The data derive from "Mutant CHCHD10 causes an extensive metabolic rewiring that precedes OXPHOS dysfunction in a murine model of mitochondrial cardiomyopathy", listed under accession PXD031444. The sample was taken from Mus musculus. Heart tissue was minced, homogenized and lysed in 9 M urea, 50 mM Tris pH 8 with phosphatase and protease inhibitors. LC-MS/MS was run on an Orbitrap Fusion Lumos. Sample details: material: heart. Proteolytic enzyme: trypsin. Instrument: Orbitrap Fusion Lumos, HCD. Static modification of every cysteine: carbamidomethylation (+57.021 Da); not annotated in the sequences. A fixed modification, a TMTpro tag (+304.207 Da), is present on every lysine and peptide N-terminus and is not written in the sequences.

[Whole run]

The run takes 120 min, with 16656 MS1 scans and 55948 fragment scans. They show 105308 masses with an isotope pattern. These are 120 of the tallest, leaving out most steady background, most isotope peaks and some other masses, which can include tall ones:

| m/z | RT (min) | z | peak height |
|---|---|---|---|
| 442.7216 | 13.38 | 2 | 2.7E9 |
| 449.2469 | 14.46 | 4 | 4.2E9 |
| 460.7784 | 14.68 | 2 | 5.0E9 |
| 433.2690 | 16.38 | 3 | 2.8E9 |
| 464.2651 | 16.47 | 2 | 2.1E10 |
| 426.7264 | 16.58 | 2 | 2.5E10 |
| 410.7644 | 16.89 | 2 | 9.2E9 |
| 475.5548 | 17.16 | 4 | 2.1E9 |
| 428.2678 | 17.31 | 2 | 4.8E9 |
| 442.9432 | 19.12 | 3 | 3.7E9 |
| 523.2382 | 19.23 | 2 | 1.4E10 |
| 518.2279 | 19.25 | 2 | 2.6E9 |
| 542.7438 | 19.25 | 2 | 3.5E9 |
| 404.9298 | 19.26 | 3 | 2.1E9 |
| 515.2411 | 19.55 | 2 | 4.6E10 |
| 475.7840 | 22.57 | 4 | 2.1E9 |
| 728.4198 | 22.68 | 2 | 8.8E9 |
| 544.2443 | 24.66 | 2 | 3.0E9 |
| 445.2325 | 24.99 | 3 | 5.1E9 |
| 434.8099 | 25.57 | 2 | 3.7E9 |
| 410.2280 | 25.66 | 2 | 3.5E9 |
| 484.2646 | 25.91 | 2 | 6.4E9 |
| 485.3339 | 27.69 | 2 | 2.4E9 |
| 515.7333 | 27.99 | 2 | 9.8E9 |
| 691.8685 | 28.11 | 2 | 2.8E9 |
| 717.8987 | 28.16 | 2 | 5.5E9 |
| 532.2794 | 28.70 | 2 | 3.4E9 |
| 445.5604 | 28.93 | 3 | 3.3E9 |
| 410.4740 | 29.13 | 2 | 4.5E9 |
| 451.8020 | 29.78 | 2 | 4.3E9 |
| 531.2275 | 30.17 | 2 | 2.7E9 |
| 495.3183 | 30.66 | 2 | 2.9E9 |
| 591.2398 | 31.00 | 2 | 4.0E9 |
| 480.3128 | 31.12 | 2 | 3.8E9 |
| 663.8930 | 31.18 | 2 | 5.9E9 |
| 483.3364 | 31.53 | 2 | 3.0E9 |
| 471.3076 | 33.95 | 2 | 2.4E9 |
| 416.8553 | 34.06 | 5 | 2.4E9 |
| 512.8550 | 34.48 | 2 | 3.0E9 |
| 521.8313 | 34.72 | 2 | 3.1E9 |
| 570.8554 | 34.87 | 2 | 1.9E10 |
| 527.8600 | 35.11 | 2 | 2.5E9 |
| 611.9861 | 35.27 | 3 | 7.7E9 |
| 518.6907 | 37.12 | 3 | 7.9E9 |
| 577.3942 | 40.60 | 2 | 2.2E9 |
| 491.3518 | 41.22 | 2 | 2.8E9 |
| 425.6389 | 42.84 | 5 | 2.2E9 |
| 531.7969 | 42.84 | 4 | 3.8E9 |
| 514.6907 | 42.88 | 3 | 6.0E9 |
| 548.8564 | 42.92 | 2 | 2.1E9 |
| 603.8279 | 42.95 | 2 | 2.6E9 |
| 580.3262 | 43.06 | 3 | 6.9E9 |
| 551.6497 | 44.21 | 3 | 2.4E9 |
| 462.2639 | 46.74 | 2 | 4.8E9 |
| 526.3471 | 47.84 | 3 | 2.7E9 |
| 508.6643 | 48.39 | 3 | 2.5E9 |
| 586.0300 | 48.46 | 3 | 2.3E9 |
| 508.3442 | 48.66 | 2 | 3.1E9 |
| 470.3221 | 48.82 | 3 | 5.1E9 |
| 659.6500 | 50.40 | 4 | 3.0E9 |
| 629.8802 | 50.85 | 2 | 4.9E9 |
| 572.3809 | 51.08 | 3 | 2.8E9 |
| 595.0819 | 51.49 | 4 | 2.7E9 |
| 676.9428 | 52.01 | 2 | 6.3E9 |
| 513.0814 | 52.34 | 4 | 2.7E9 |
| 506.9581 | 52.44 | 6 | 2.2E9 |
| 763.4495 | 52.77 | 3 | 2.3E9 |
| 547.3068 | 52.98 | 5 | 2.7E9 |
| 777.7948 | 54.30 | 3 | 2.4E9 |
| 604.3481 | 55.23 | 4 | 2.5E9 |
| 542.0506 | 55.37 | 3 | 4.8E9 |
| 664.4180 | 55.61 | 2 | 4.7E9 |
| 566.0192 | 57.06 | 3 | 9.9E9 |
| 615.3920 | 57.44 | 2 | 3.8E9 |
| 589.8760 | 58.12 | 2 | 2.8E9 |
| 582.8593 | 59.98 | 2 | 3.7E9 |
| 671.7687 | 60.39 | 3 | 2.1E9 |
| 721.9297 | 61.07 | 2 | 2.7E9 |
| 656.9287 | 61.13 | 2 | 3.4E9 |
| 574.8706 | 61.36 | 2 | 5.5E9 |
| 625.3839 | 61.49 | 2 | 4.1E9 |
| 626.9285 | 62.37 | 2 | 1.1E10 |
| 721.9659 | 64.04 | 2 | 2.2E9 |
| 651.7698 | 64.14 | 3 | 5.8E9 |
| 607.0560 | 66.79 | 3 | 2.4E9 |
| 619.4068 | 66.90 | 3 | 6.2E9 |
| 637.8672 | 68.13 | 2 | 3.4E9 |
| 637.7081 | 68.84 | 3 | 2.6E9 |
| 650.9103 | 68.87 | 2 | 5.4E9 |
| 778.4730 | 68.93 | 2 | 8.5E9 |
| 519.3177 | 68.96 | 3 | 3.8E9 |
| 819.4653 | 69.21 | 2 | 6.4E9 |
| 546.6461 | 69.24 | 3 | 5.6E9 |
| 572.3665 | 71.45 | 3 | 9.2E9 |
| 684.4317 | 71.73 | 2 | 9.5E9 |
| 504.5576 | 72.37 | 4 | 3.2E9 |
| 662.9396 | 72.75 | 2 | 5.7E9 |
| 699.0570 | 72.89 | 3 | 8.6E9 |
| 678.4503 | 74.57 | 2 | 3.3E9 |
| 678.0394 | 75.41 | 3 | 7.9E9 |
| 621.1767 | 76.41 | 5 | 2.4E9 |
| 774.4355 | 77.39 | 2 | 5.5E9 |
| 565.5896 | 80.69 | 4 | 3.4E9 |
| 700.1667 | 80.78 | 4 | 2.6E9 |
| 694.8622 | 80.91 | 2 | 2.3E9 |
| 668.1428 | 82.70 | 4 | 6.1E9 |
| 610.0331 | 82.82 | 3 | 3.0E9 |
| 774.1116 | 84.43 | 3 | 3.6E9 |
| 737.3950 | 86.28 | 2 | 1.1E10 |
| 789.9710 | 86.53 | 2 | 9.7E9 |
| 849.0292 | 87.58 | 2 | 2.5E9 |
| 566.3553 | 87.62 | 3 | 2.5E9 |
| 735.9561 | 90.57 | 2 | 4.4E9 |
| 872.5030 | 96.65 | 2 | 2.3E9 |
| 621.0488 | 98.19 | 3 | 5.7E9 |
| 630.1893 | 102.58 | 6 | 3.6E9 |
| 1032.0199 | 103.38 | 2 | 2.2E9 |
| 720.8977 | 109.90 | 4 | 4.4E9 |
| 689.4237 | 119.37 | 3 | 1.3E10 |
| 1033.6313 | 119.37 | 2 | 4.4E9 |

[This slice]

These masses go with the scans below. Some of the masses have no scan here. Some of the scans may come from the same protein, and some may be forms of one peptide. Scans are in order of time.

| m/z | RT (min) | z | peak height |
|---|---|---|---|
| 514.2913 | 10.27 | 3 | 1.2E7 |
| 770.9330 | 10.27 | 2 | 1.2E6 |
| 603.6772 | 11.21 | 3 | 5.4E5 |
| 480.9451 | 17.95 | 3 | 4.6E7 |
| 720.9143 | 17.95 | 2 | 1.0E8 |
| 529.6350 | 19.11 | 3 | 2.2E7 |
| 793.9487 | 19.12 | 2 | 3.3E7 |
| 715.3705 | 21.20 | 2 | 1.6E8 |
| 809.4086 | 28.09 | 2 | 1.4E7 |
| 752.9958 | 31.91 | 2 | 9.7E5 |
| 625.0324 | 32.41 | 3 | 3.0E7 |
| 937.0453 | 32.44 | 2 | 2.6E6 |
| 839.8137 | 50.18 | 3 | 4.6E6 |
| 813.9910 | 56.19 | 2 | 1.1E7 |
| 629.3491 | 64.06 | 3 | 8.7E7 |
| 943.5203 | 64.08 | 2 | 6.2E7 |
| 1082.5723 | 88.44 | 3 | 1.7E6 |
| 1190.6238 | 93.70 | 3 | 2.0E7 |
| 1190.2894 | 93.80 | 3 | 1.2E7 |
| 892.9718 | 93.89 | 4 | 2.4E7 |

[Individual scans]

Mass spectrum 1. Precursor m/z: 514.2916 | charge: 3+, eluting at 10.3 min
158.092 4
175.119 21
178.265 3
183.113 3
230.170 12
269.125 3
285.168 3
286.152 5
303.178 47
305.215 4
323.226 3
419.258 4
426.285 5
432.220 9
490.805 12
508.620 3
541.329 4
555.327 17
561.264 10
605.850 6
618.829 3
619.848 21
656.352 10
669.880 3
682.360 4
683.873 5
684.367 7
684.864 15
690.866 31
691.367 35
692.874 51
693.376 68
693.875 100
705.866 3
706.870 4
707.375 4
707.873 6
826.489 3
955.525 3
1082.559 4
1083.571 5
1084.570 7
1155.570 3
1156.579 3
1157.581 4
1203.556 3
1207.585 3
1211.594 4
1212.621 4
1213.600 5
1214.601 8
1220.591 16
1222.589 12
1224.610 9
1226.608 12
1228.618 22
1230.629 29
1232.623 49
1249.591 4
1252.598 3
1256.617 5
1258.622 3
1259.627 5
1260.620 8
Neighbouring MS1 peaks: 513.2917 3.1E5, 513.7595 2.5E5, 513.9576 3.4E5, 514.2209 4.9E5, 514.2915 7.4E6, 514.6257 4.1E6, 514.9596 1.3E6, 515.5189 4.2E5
Candidate sequences:
- NKEEEQR: 99%
Source protein: Optic atrophy 3 protein homolog (Opa3, Q505D7)
Annotation:
y_1-NH3: 158.092
y_1: 175.119
y_2-H2O: 285.168
y_2-NH3: 286.152
y_2: 303.178
whole tag: 305.215
b_1: 419.258
b_2^2: 426.285
y_3: 432.220
b_3^2: 490.805
parent-NH3^3: 508.620
b_4^2: 555.327
y_4: 561.264
b_5^2: 619.848
b_6^2: 683.873

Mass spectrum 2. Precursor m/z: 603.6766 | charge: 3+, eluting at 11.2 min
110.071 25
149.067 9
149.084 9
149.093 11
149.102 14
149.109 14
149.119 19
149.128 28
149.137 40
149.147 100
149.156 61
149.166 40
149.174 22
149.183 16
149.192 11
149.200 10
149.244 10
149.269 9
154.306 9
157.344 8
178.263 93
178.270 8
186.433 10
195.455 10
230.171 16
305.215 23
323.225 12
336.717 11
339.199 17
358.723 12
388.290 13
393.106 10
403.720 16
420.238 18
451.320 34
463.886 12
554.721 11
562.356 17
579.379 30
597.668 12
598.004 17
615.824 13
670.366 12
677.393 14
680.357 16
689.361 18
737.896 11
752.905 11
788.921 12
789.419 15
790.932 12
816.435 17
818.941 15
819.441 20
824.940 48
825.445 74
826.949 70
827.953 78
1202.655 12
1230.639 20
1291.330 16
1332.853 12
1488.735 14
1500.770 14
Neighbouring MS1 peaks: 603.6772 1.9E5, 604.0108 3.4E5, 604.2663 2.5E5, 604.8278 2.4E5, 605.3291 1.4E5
Candidate sequences:
- TRDEVTSHQK: 98%
Source protein: CAP-Gly domain-containing linker protein 1 (Clip1, Q922J3)
Annotation:
H immonium: 110.071
whole tag: 305.215
b_3^2: 339.199
y_3^2: 358.723
b_4^2: 403.720
y_1: 451.320
y_2: 579.379
parent-H2O^3: 597.668
parent-NH3^3: 598.004
b_8^2: 615.824
b_3: 677.393
b_8: 1230.639

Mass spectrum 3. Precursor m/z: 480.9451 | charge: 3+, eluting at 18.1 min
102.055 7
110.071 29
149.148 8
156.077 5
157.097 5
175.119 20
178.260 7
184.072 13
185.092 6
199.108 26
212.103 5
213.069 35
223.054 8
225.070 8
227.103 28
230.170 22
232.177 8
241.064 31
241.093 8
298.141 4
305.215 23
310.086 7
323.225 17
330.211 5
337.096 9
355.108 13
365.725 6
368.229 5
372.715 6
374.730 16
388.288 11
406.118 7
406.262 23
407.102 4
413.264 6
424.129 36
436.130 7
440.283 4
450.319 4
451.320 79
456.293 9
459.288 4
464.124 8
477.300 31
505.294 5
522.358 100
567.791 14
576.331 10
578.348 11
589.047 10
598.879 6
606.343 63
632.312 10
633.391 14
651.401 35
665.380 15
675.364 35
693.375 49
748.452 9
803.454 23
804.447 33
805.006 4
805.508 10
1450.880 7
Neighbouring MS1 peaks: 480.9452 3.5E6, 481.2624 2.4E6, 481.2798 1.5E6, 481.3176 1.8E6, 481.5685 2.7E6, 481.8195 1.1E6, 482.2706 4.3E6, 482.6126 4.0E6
Candidate sequences:
- TAESPEAK: 99%
Source protein: Titin (Ttn, A2ASS6)
Annotation:
E immonium: 102.055
int(SP-CO): 157.097
int(SP): 185.092
int(PE-CO): 199.108
int(PE): 227.103
int(PEA): 298.141
whole tag: 305.215
y_4-H2O^2: 365.725
y_4^2: 374.730
b_1: 406.262
y_1: 451.320
b_2-H2O: 459.288
b_2: 477.300
y_2: 522.358
a_3: 578.348
b_3: 606.343
y_3-H2O: 633.391
y_3: 651.401
a_4: 665.380
b_4-H2O: 675.364
b_4: 693.375
y_4: 748.452

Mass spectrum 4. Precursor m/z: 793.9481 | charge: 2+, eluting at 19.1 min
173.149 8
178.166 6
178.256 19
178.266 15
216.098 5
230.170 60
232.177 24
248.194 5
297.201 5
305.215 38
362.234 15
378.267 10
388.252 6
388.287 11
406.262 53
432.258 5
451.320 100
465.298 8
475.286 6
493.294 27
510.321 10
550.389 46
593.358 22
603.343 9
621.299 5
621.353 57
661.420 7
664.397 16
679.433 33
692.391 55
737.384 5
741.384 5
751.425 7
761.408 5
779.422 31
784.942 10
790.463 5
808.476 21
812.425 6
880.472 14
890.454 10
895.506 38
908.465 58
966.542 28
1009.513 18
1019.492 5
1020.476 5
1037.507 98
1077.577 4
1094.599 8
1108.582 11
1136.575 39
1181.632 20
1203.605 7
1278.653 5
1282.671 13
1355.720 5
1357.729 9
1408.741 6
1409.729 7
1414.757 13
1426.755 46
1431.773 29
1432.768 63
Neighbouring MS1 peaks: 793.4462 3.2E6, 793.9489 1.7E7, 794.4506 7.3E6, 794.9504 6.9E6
Candidate sequences:
- TSQASEEVK: 99%
Source protein: Titin (Ttn, A2ASS6)
Annotation:
int(SQ): 216.098
whole tag: 305.215
a_1: 378.267
b_1: 406.262
y_1: 451.320
a_2: 465.298
b_2-H2O: 475.286
b_2: 493.294
y_2: 550.389
a_3: 593.358
b_3-H2O: 603.343
b_3: 621.353
y_3-H2O: 661.420
a_4: 664.397
y_3: 679.433
b_4: 692.391
a_5: 751.425
b_5-H2O: 761.408
b_5: 779.422
parent-H2O^2: 784.942
y_4-H2O: 790.463
y_4: 808.476
a_6: 880.472
b_6-H2O: 890.454
y_5: 895.506
b_6: 908.465
y_6: 966.542
a_7: 1009.513
b_7-H2O: 1019.492
b_7-NH3: 1020.476
b_7: 1037.507
y_7-NH3: 1077.577
y_7: 1094.599
a_8: 1108.582
b_8: 1136.575
y_8: 1181.632

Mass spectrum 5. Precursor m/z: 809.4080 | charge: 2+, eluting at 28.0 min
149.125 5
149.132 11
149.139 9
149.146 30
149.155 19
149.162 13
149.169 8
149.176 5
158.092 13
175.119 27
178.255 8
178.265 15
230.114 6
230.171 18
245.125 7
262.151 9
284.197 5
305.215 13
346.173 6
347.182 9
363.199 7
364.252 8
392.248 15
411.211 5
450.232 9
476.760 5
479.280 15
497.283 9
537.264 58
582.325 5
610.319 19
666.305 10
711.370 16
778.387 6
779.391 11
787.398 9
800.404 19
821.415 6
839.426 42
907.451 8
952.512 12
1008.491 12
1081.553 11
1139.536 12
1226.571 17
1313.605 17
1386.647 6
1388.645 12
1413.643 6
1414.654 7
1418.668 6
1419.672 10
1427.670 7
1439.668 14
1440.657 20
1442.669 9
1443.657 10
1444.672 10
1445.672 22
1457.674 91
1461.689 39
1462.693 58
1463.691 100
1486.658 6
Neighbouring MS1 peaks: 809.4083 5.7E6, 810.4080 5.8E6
Candidate sequences:
- SSMTQLESSTSR: 99%
Source protein: Titin (Ttn, A2ASS6)
Annotation:
y_1-NH3: 158.092
y_1: 175.119
y_2-NH3: 245.125
y_2: 262.151
whole tag: 305.215
y_3-NH3: 346.173
y_3: 363.199
a_1: 364.252
b_1: 392.248
y_4: 450.232
b_2: 479.280
y_5: 537.264
a_3: 582.325
b_3: 610.319
y_6: 666.305
b_4: 711.370
y_7: 779.391
parent-H2O^2: 800.404
b_5-H2O: 821.415
b_5: 839.426
y_8: 907.451
b_6: 952.512
y_9: 1008.491
b_7: 1081.553
y_10: 1139.536
y_11: 1226.571

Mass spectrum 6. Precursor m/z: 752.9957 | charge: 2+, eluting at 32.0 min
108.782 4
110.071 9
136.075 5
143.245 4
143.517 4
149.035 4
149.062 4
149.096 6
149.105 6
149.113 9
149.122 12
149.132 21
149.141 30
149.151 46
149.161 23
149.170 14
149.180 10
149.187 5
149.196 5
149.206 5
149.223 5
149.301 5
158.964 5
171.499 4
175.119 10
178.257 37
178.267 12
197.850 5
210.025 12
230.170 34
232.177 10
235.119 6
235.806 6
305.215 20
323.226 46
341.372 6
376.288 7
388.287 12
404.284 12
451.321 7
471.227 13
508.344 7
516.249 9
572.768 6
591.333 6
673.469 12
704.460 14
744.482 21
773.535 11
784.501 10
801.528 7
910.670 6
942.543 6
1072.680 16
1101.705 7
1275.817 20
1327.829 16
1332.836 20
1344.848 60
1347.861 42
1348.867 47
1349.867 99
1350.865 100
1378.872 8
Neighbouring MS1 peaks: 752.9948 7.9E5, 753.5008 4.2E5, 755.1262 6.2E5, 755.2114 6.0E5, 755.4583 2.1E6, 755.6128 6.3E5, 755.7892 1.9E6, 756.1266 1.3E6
Candidate sequences:
- VLRQPVGK: 90%
Source protein: Amine oxidase [flavin-containing] B (Maob, Q8BW75)
Annotation:
whole tag: 305.215
a_1: 376.288
b_1: 404.284
y_1: 451.321
y_2: 508.344
b_3: 673.469
y_4: 704.460
parent-NH3^2: 744.482
a_4: 773.535
b_4-NH3: 784.501
b_4: 801.528
y_7: 1101.705

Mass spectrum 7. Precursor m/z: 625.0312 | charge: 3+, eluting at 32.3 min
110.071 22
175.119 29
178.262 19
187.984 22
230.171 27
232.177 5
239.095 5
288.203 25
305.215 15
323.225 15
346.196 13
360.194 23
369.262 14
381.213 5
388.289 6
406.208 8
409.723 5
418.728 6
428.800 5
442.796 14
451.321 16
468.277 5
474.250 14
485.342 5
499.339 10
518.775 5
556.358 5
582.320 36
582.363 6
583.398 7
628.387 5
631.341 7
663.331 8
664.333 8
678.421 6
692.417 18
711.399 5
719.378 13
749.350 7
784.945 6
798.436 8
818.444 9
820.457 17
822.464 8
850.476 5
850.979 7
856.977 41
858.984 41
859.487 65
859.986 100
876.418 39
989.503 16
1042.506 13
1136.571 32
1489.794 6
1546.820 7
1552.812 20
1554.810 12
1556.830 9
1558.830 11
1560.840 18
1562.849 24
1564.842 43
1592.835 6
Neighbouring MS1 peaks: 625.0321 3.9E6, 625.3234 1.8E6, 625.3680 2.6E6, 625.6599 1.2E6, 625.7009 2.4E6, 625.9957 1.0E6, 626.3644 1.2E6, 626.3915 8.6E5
Candidate sequences:
- KFIGGSGQVSER: 99%
Source protein: Amine oxidase [flavin-containing] B (Maob, Q8BW75)
Annotation:
y_1: 175.119
whole tag: 305.215
b_1^2: 369.262
b_2^2: 442.796
b_3^2: 499.339
b_5^2: 556.358
b_7^2: 628.387
b_8^2: 692.417
y_9: 876.418
y_10: 989.503
y_11: 1136.571

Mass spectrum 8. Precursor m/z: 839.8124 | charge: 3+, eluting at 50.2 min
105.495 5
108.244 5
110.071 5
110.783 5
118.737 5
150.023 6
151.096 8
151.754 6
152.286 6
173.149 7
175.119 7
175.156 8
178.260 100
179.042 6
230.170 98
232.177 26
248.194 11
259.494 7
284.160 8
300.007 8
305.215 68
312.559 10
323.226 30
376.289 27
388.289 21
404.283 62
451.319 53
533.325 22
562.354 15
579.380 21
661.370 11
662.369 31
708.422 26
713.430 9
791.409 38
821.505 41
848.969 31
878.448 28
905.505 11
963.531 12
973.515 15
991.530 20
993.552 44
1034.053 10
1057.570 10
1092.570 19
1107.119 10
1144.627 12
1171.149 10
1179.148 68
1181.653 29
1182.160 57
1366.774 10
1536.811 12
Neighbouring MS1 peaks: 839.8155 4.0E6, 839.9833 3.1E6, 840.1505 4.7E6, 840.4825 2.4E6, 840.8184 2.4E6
Candidate sequences:
- VEEESITKGDLEQK: 99%
Source protein: a variant or close relative of CAP-Gly domain-containing linker protein 1 (Clip1, Q922J3)
Annotation:
whole tag: 305.215
a_1: 376.289
b_1: 404.283
y_1: 451.319
b_2: 533.325
y_2-NH3: 562.354
y_2: 579.380
b_3: 662.369
y_3: 708.422
y_7^2: 713.430
b_4: 791.409
y_4: 821.505
b_10^2: 848.969
b_5: 878.448
b_11^2: 905.505
a_6: 963.531
b_6-H2O: 973.515
b_6: 991.530
y_6: 993.552
b_13^2: 1034.053
y_13^2: 1057.570
b_7: 1092.570

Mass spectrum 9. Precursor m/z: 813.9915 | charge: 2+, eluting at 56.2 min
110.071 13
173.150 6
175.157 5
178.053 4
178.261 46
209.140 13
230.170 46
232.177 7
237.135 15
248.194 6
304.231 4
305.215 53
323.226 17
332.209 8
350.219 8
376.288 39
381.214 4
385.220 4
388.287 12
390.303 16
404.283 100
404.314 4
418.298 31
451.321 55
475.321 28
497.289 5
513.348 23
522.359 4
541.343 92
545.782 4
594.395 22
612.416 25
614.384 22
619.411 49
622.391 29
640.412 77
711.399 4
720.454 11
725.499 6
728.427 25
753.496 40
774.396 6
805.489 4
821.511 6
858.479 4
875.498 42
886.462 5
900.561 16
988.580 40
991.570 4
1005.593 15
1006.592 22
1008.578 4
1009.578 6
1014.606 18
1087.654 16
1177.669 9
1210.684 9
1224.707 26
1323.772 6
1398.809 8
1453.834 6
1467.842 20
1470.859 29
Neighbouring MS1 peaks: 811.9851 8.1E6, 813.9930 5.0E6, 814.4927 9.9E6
Candidate sequences:
- IGFPSTTPAK: 99%
Source protein: CAP-Gly domain-containing linker protein 1 (Clip1, Q922J3)
Annotation:
whole tag: 305.215
a_1: 390.303
b_1: 418.298
y_1: 451.321
b_2: 475.321
y_2: 522.359
a_3: 594.395
y_3: 619.411
b_3: 622.391
y_4: 720.454
y_5: 821.511
y_7: 1005.593
b_7: 1008.578
Looks chimeric with: VHVIFNYK (2+, m/z 814.49): b_2 541.343, y_2 614.384, b_3 640.412, y_3 728.427, b_4 753.496, y_4 875.498, b_5 900.561, y_5 988.580, b_6 1014.606, y_6 1087.654, b_7 1177.669, y_7 1224.707

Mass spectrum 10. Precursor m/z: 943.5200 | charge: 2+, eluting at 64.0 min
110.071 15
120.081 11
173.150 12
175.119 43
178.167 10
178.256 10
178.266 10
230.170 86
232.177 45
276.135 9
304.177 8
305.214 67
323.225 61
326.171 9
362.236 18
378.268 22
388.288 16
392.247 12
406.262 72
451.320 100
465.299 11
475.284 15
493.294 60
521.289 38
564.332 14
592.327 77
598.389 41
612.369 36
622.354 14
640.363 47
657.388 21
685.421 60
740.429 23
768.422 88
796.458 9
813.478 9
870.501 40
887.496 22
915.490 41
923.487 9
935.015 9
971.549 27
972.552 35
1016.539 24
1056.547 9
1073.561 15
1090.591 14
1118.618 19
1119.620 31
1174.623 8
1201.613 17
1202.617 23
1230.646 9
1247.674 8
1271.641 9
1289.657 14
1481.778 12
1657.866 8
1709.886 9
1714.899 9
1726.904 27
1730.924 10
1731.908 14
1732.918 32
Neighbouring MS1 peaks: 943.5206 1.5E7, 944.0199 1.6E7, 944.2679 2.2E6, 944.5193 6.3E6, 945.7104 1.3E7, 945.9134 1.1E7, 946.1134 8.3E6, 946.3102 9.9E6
Candidate sequences:
- TSFQFTGQSFK: 99%
Source protein: Titin (Ttn, A2ASS6)
Annotation:
F immonium: 120.081
int(FQ): 276.135
whole tag: 305.214
a_1: 378.268
b_1: 406.262
y_1: 451.320
a_2: 465.299
b_2-H2O: 475.284
b_2: 493.294
y_2: 598.389
a_3: 612.369
b_3-H2O: 622.354
b_3: 640.363
y_3: 685.421
a_4: 740.429
b_4: 768.422
y_4-NH3: 796.458
y_4: 813.478
y_5: 870.501
a_5: 887.496
b_5: 915.490
parent-NH3^2: 935.015
y_6: 971.549
b_6: 1016.539
b_7: 1073.561
y_7: 1118.618
b_8: 1201.613
b_8 isotope: 1202.617

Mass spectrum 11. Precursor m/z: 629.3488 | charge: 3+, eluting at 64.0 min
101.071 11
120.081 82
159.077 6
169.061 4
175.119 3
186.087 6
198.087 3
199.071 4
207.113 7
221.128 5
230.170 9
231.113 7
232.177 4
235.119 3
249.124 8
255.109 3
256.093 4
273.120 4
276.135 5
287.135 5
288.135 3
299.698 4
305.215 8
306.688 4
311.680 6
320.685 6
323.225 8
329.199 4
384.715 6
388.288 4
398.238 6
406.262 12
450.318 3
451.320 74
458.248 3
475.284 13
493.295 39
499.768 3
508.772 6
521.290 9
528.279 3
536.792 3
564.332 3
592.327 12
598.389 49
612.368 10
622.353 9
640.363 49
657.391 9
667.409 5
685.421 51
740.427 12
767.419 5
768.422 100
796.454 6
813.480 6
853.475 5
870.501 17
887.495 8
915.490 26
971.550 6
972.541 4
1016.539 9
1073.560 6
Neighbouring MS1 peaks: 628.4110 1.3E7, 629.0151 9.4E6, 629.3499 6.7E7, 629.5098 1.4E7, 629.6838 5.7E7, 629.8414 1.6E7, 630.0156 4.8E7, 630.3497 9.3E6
Same neutral mass as scan 10, in a different charge state and at about the same time. The peaks in common include scan 10's b_6, b_7, y_1, y_2, y_3, y_4, y_5 and y_6.
Candidate sequences:
- TSFQFTGQSFK: 99%
Source protein: Titin (Ttn, A2ASS6)
Annotation:
Q immonium: 101.071
F immonium: 120.081
int(TG): 159.077
int(GQ): 186.087
int(FT-CO): 221.128
int(FT-H2O): 231.113
int(FT): 249.124
int(GQS-H2O): 255.109
int(GQS): 273.120
int(FQ): 276.135
int(TGQ): 287.135
y_2^2: 299.698
whole tag: 305.215
y_4-H2O^2: 398.238
b_1: 406.262
y_1: 451.320
b_2-H2O: 475.284
b_2: 493.295
y_2: 598.389
a_3: 612.368
b_3-H2O: 622.353
b_3: 640.363
y_3-H2O: 667.409
y_3: 685.421
a_4: 740.427
b_4: 768.422
y_4-NH3: 796.454
y_4: 813.480
y_5-NH3: 853.475
y_5: 870.501
a_5: 887.495
b_5: 915.490
y_6: 971.550
b_6: 1016.539
b_7: 1073.560

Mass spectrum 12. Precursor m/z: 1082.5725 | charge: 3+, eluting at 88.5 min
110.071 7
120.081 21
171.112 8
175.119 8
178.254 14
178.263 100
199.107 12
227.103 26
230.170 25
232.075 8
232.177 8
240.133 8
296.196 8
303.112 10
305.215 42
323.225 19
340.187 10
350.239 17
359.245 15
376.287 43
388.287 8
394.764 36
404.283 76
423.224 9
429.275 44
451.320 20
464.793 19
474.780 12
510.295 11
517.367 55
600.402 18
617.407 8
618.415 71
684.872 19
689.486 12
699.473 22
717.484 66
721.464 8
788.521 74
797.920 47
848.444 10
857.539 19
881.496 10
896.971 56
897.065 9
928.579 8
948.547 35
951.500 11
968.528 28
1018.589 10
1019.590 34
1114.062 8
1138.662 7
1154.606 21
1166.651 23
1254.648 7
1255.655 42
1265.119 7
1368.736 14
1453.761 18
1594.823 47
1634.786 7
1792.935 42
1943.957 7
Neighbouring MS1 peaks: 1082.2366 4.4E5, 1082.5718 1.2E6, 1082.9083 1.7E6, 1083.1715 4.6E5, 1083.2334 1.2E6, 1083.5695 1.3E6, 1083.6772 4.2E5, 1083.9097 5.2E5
Candidate sequences:
- VLTVACAFTGEPTPEITWSCGGRK: 99%
Source protein: Titin (Ttn, A2ASS6)
Annotation:
F immonium: 120.081
int(VA): 171.112
int(PT): 199.107
int(EP): 227.103
int(AC): 232.075
int(ACA): 303.112
whole tag: 305.215
int(PEI): 340.187
a_1: 376.287
b_1: 404.283
y_1: 451.320
b_2: 517.367
b_3-H2O: 600.402
b_3: 618.415
y_9^2: 684.872
a_4: 689.486
b_4-H2O: 699.473
b_4: 717.484
y_4: 721.464
b_5: 788.521
y_11^2: 797.920
y_12^2: 848.444
y_5: 881.496
y_13^2: 896.971
b_6: 948.547
y_6-NH3: 951.500
y_6: 968.528
b_7: 1019.590
y_17^2: 1114.062
a_8: 1138.662
y_7: 1154.606
b_8: 1166.651
y_8: 1255.655
y_20^2: 1265.119
y_9: 1368.736
b_11: 1453.761
y_11: 1594.823
y_13: 1792.935

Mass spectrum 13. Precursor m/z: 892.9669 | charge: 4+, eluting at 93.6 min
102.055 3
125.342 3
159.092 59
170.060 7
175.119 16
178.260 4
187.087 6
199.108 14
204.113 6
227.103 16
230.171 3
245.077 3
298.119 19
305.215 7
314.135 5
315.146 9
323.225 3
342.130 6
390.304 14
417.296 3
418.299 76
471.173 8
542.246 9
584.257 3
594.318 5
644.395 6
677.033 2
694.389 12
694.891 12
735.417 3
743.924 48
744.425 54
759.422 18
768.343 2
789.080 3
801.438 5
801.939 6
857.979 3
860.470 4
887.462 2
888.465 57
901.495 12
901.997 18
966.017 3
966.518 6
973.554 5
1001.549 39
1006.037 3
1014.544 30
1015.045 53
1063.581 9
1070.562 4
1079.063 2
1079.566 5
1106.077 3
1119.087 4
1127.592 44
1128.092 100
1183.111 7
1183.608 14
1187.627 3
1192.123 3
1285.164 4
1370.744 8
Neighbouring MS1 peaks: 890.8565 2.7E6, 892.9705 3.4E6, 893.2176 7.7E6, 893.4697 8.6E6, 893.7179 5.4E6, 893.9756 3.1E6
Candidate sequences:
- IPEDEIWQPEPESLDVPARPITSTFLER: 99%
Source protein: Amine oxidase [flavin-containing] B (Maob, Q8BW75)
Annotation:
E immonium: 102.055
W immonium: 159.092
y_1: 175.119
int(PE-CO): 199.108
int(PE): 227.103
int(ED): 245.077
whole tag: 305.215
int(PES): 314.135
int(WQ): 315.146
int(PED): 342.130
a_1: 390.304
b_1: 418.299
int(PEDE): 471.173
int(PESLD): 542.246
int(PEDEI): 584.257
b_3: 644.395
y_12^2: 694.389
y_12^2 isotope: 694.891
y_13-NH3^2: 735.417
y_13^2: 743.924
y_13^2 isotope: 744.425
b_4: 759.422
y_14^2: 801.438
y_14^2 isotope: 801.939
y_15^2: 857.979
a_5: 860.470
b_5: 888.465
y_16^2: 901.495
y_16^2 isotope: 901.997
y_17^2: 966.017
y_8: 966.518
a_6: 973.554
b_6: 1001.549
y_18-NH3^2: 1006.037
y_18^2: 1014.544
y_18^2 isotope: 1015.045
y_9: 1063.581
y_19^2: 1079.063
y_19^2 isotope: 1079.566
y_20-NH3^2: 1119.087
y_20^2: 1127.592
y_20^2 isotope: 1128.092
y_21-NH3^2: 1183.111
y_21-NH3^2 isotope: 1183.608
b_7: 1187.627
y_12-NH3: 1370.744

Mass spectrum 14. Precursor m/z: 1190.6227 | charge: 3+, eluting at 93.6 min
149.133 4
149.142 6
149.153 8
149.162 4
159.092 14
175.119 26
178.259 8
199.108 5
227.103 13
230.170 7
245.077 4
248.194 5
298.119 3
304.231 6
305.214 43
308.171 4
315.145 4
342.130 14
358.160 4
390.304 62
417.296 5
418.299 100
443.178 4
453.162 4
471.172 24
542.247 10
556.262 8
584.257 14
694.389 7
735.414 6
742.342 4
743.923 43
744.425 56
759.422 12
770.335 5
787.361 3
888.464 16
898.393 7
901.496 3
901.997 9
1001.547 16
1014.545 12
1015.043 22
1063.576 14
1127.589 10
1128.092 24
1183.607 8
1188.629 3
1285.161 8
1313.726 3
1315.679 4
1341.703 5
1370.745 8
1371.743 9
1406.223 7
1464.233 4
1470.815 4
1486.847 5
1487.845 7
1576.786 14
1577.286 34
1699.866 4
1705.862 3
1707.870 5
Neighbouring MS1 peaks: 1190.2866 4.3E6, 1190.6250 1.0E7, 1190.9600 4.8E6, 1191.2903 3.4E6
Candidate sequences:
- IPEDEIWQPEPESLDVPARPITSTFLER via the M+1 peak: 40%
- IPEDEIWQ(+0.98)PEPESLDVPARPITSTFLER: 35%
- another sequence or form: 25%
Either deamidation, or the instrument picked a heavier isotope.
Source protein: Amine oxidase [flavin-containing] B (Maob, Q8BW75), if the peptide is right
Annotation (top candidate):
W immonium: 159.092
y_1: 175.119
int(PE-CO): 199.108
int(PE): 227.103
int(ED): 245.077
whole tag: 305.214
int(WQ): 315.145
int(PED): 342.130
int(DEI): 358.160
a_1: 390.304
b_1: 418.299
int(EPES): 443.178
int(PEDE): 471.172
int(PESLD): 542.247
int(PEDEI): 584.257
y_12^2: 694.389
y_13-NH3^2: 735.414
y_13^2: 743.923
y_13^2 isotope: 744.425
b_4: 759.422
int(PEDEIW): 770.335
b_5: 888.464
y_16^2: 901.496
y_16^2 isotope: 901.997
b_6: 1001.547
y_18^2: 1014.545
y_18^2 isotope: 1015.043
y_9: 1063.576
y_20^2: 1127.589
y_20^2 isotope: 1128.092
b_8: 1315.679
y_12-NH3: 1370.745
y_12-NH3 isotope: 1371.743
y_13: 1486.847
y_13 isotope: 1487.845

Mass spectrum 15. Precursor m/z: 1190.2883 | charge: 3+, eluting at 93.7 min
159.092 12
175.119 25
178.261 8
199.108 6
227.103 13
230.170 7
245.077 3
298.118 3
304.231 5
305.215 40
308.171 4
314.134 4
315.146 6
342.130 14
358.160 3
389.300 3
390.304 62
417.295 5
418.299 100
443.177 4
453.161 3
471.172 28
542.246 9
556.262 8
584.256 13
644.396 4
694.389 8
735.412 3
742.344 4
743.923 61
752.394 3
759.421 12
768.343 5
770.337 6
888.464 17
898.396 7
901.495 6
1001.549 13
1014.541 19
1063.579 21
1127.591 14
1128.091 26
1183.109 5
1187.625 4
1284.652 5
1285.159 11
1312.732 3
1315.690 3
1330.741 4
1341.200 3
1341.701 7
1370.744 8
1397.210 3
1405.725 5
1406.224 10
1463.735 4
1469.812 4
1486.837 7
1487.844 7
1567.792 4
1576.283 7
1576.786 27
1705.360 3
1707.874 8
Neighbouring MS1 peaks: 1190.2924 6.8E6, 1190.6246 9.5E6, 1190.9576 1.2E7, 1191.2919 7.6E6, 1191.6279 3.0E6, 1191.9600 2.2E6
Same neutral mass as scan 13, in a different charge state and at about the same time. The peaks in common include that scan's b_7, y_1, y_9, y_12^2, y_13^2, y_16^2, y_18^2 and y_20^2.
Candidate sequences:
- IPEDEIWQPEPESLDVPARPITSTFLER: 99%
Source protein: Amine oxidase [flavin-containing] B (Maob, Q8BW75)
Annotation:
W immonium: 159.092
y_1: 175.119
int(PE-CO): 199.108
int(PE): 227.103
int(ED): 245.077
whole tag: 305.215
int(PES): 314.134
int(WQ): 315.146
int(PED): 342.130
int(DEI): 358.160
a_1: 390.304
b_1: 418.299
int(EPES): 443.177
int(PEDE): 471.172
int(PESLD): 542.246
int(PEDEI): 584.256
b_3: 644.396
y_12^2: 694.389
y_13-NH3^2: 735.412
y_13^2: 743.923
y_6: 752.394
b_4: 759.421
int(PEDEIW): 770.337
b_5: 888.464
y_16^2: 901.495
b_6: 1001.549
y_18^2: 1014.541
y_9: 1063.579
y_20^2: 1127.591
y_20^2 isotope: 1128.091
y_21-NH3^2: 1183.109
b_7: 1187.625
y_22^2: 1284.652
y_22^2 isotope: 1285.159
b_8: 1315.690
y_23^2: 1341.200
y_23^2 isotope: 1341.701
y_12-NH3: 1370.744
y_24-NH3^2: 1397.210
y_24^2: 1405.725
y_24^2 isotope: 1406.224
y_13-NH3: 1469.812
y_13: 1486.837
y_13 isotope: 1487.844
b_25-H2O^2: 1567.792
y_27^2: 1576.283

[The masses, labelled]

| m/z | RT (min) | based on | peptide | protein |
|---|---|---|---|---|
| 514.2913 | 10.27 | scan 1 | NKEEEQR | Opa3 |
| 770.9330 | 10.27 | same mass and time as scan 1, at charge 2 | NKEEEQR | Opa3 |
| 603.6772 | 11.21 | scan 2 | TRDEVTSHQK | Clip1 |
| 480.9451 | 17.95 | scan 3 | TAESPEAK | Ttn |
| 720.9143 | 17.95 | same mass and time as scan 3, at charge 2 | TAESPEAK | Ttn |
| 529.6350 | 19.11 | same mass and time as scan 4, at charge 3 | TSQASEEVK | Ttn |
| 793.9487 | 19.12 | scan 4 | TSQASEEVK | Ttn |
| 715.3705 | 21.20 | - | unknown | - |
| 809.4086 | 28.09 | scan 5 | SSMTQLESSTSR | Ttn |
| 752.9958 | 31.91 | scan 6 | VLRQPVGK | Maob |
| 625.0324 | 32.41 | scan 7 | KFIGGSGQVSER | Maob |
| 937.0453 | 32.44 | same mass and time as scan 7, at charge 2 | KFIGGSGQVSER | Maob |
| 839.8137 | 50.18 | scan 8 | VEEESITKGDLEQK | a variant or close relative of Clip1 |
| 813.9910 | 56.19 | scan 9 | IGFPSTTPAK | Clip1 |
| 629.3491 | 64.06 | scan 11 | TSFQFTGQSFK | Ttn |
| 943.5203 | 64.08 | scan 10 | TSFQFTGQSFK | Ttn |
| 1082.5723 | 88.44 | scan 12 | VLTVACAFTGEPTPEITWSCGGRK | Ttn |
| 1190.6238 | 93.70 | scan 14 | IPEDEIWQPEPESLDVPARPITSTFLER via the M+1 peak (only a guess) | Maob, if the peptide is right |
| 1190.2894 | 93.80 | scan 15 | IPEDEIWQPEPESLDVPARPITSTFLER | Maob |
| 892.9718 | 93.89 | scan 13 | IPEDEIWQPEPESLDVPARPITSTFLER | Maob |

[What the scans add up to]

- Scans 2, 8 and 9: 3 peptides of CAP-Gly domain-containing linker protein 1 (Clip1, Q922J3) or of its close relatives.
- Scans 3, 4, 5, 10, 11 and 12: 5 peptides of Titin (Ttn, A2ASS6). These scans cover residues 34591-34601, 34620-34627, 34817-34825, 35096-35107 and 35134-35157 of its 35213 residues.
- Scans 6, 7, 13 and 15: 3 peptides of Amine oxidase [flavin-containing] B (Maob, Q8BW75). These scans cover residues 209-220, 413-420 and 457-484 of its 520 residues. Scan 14 may belong here too.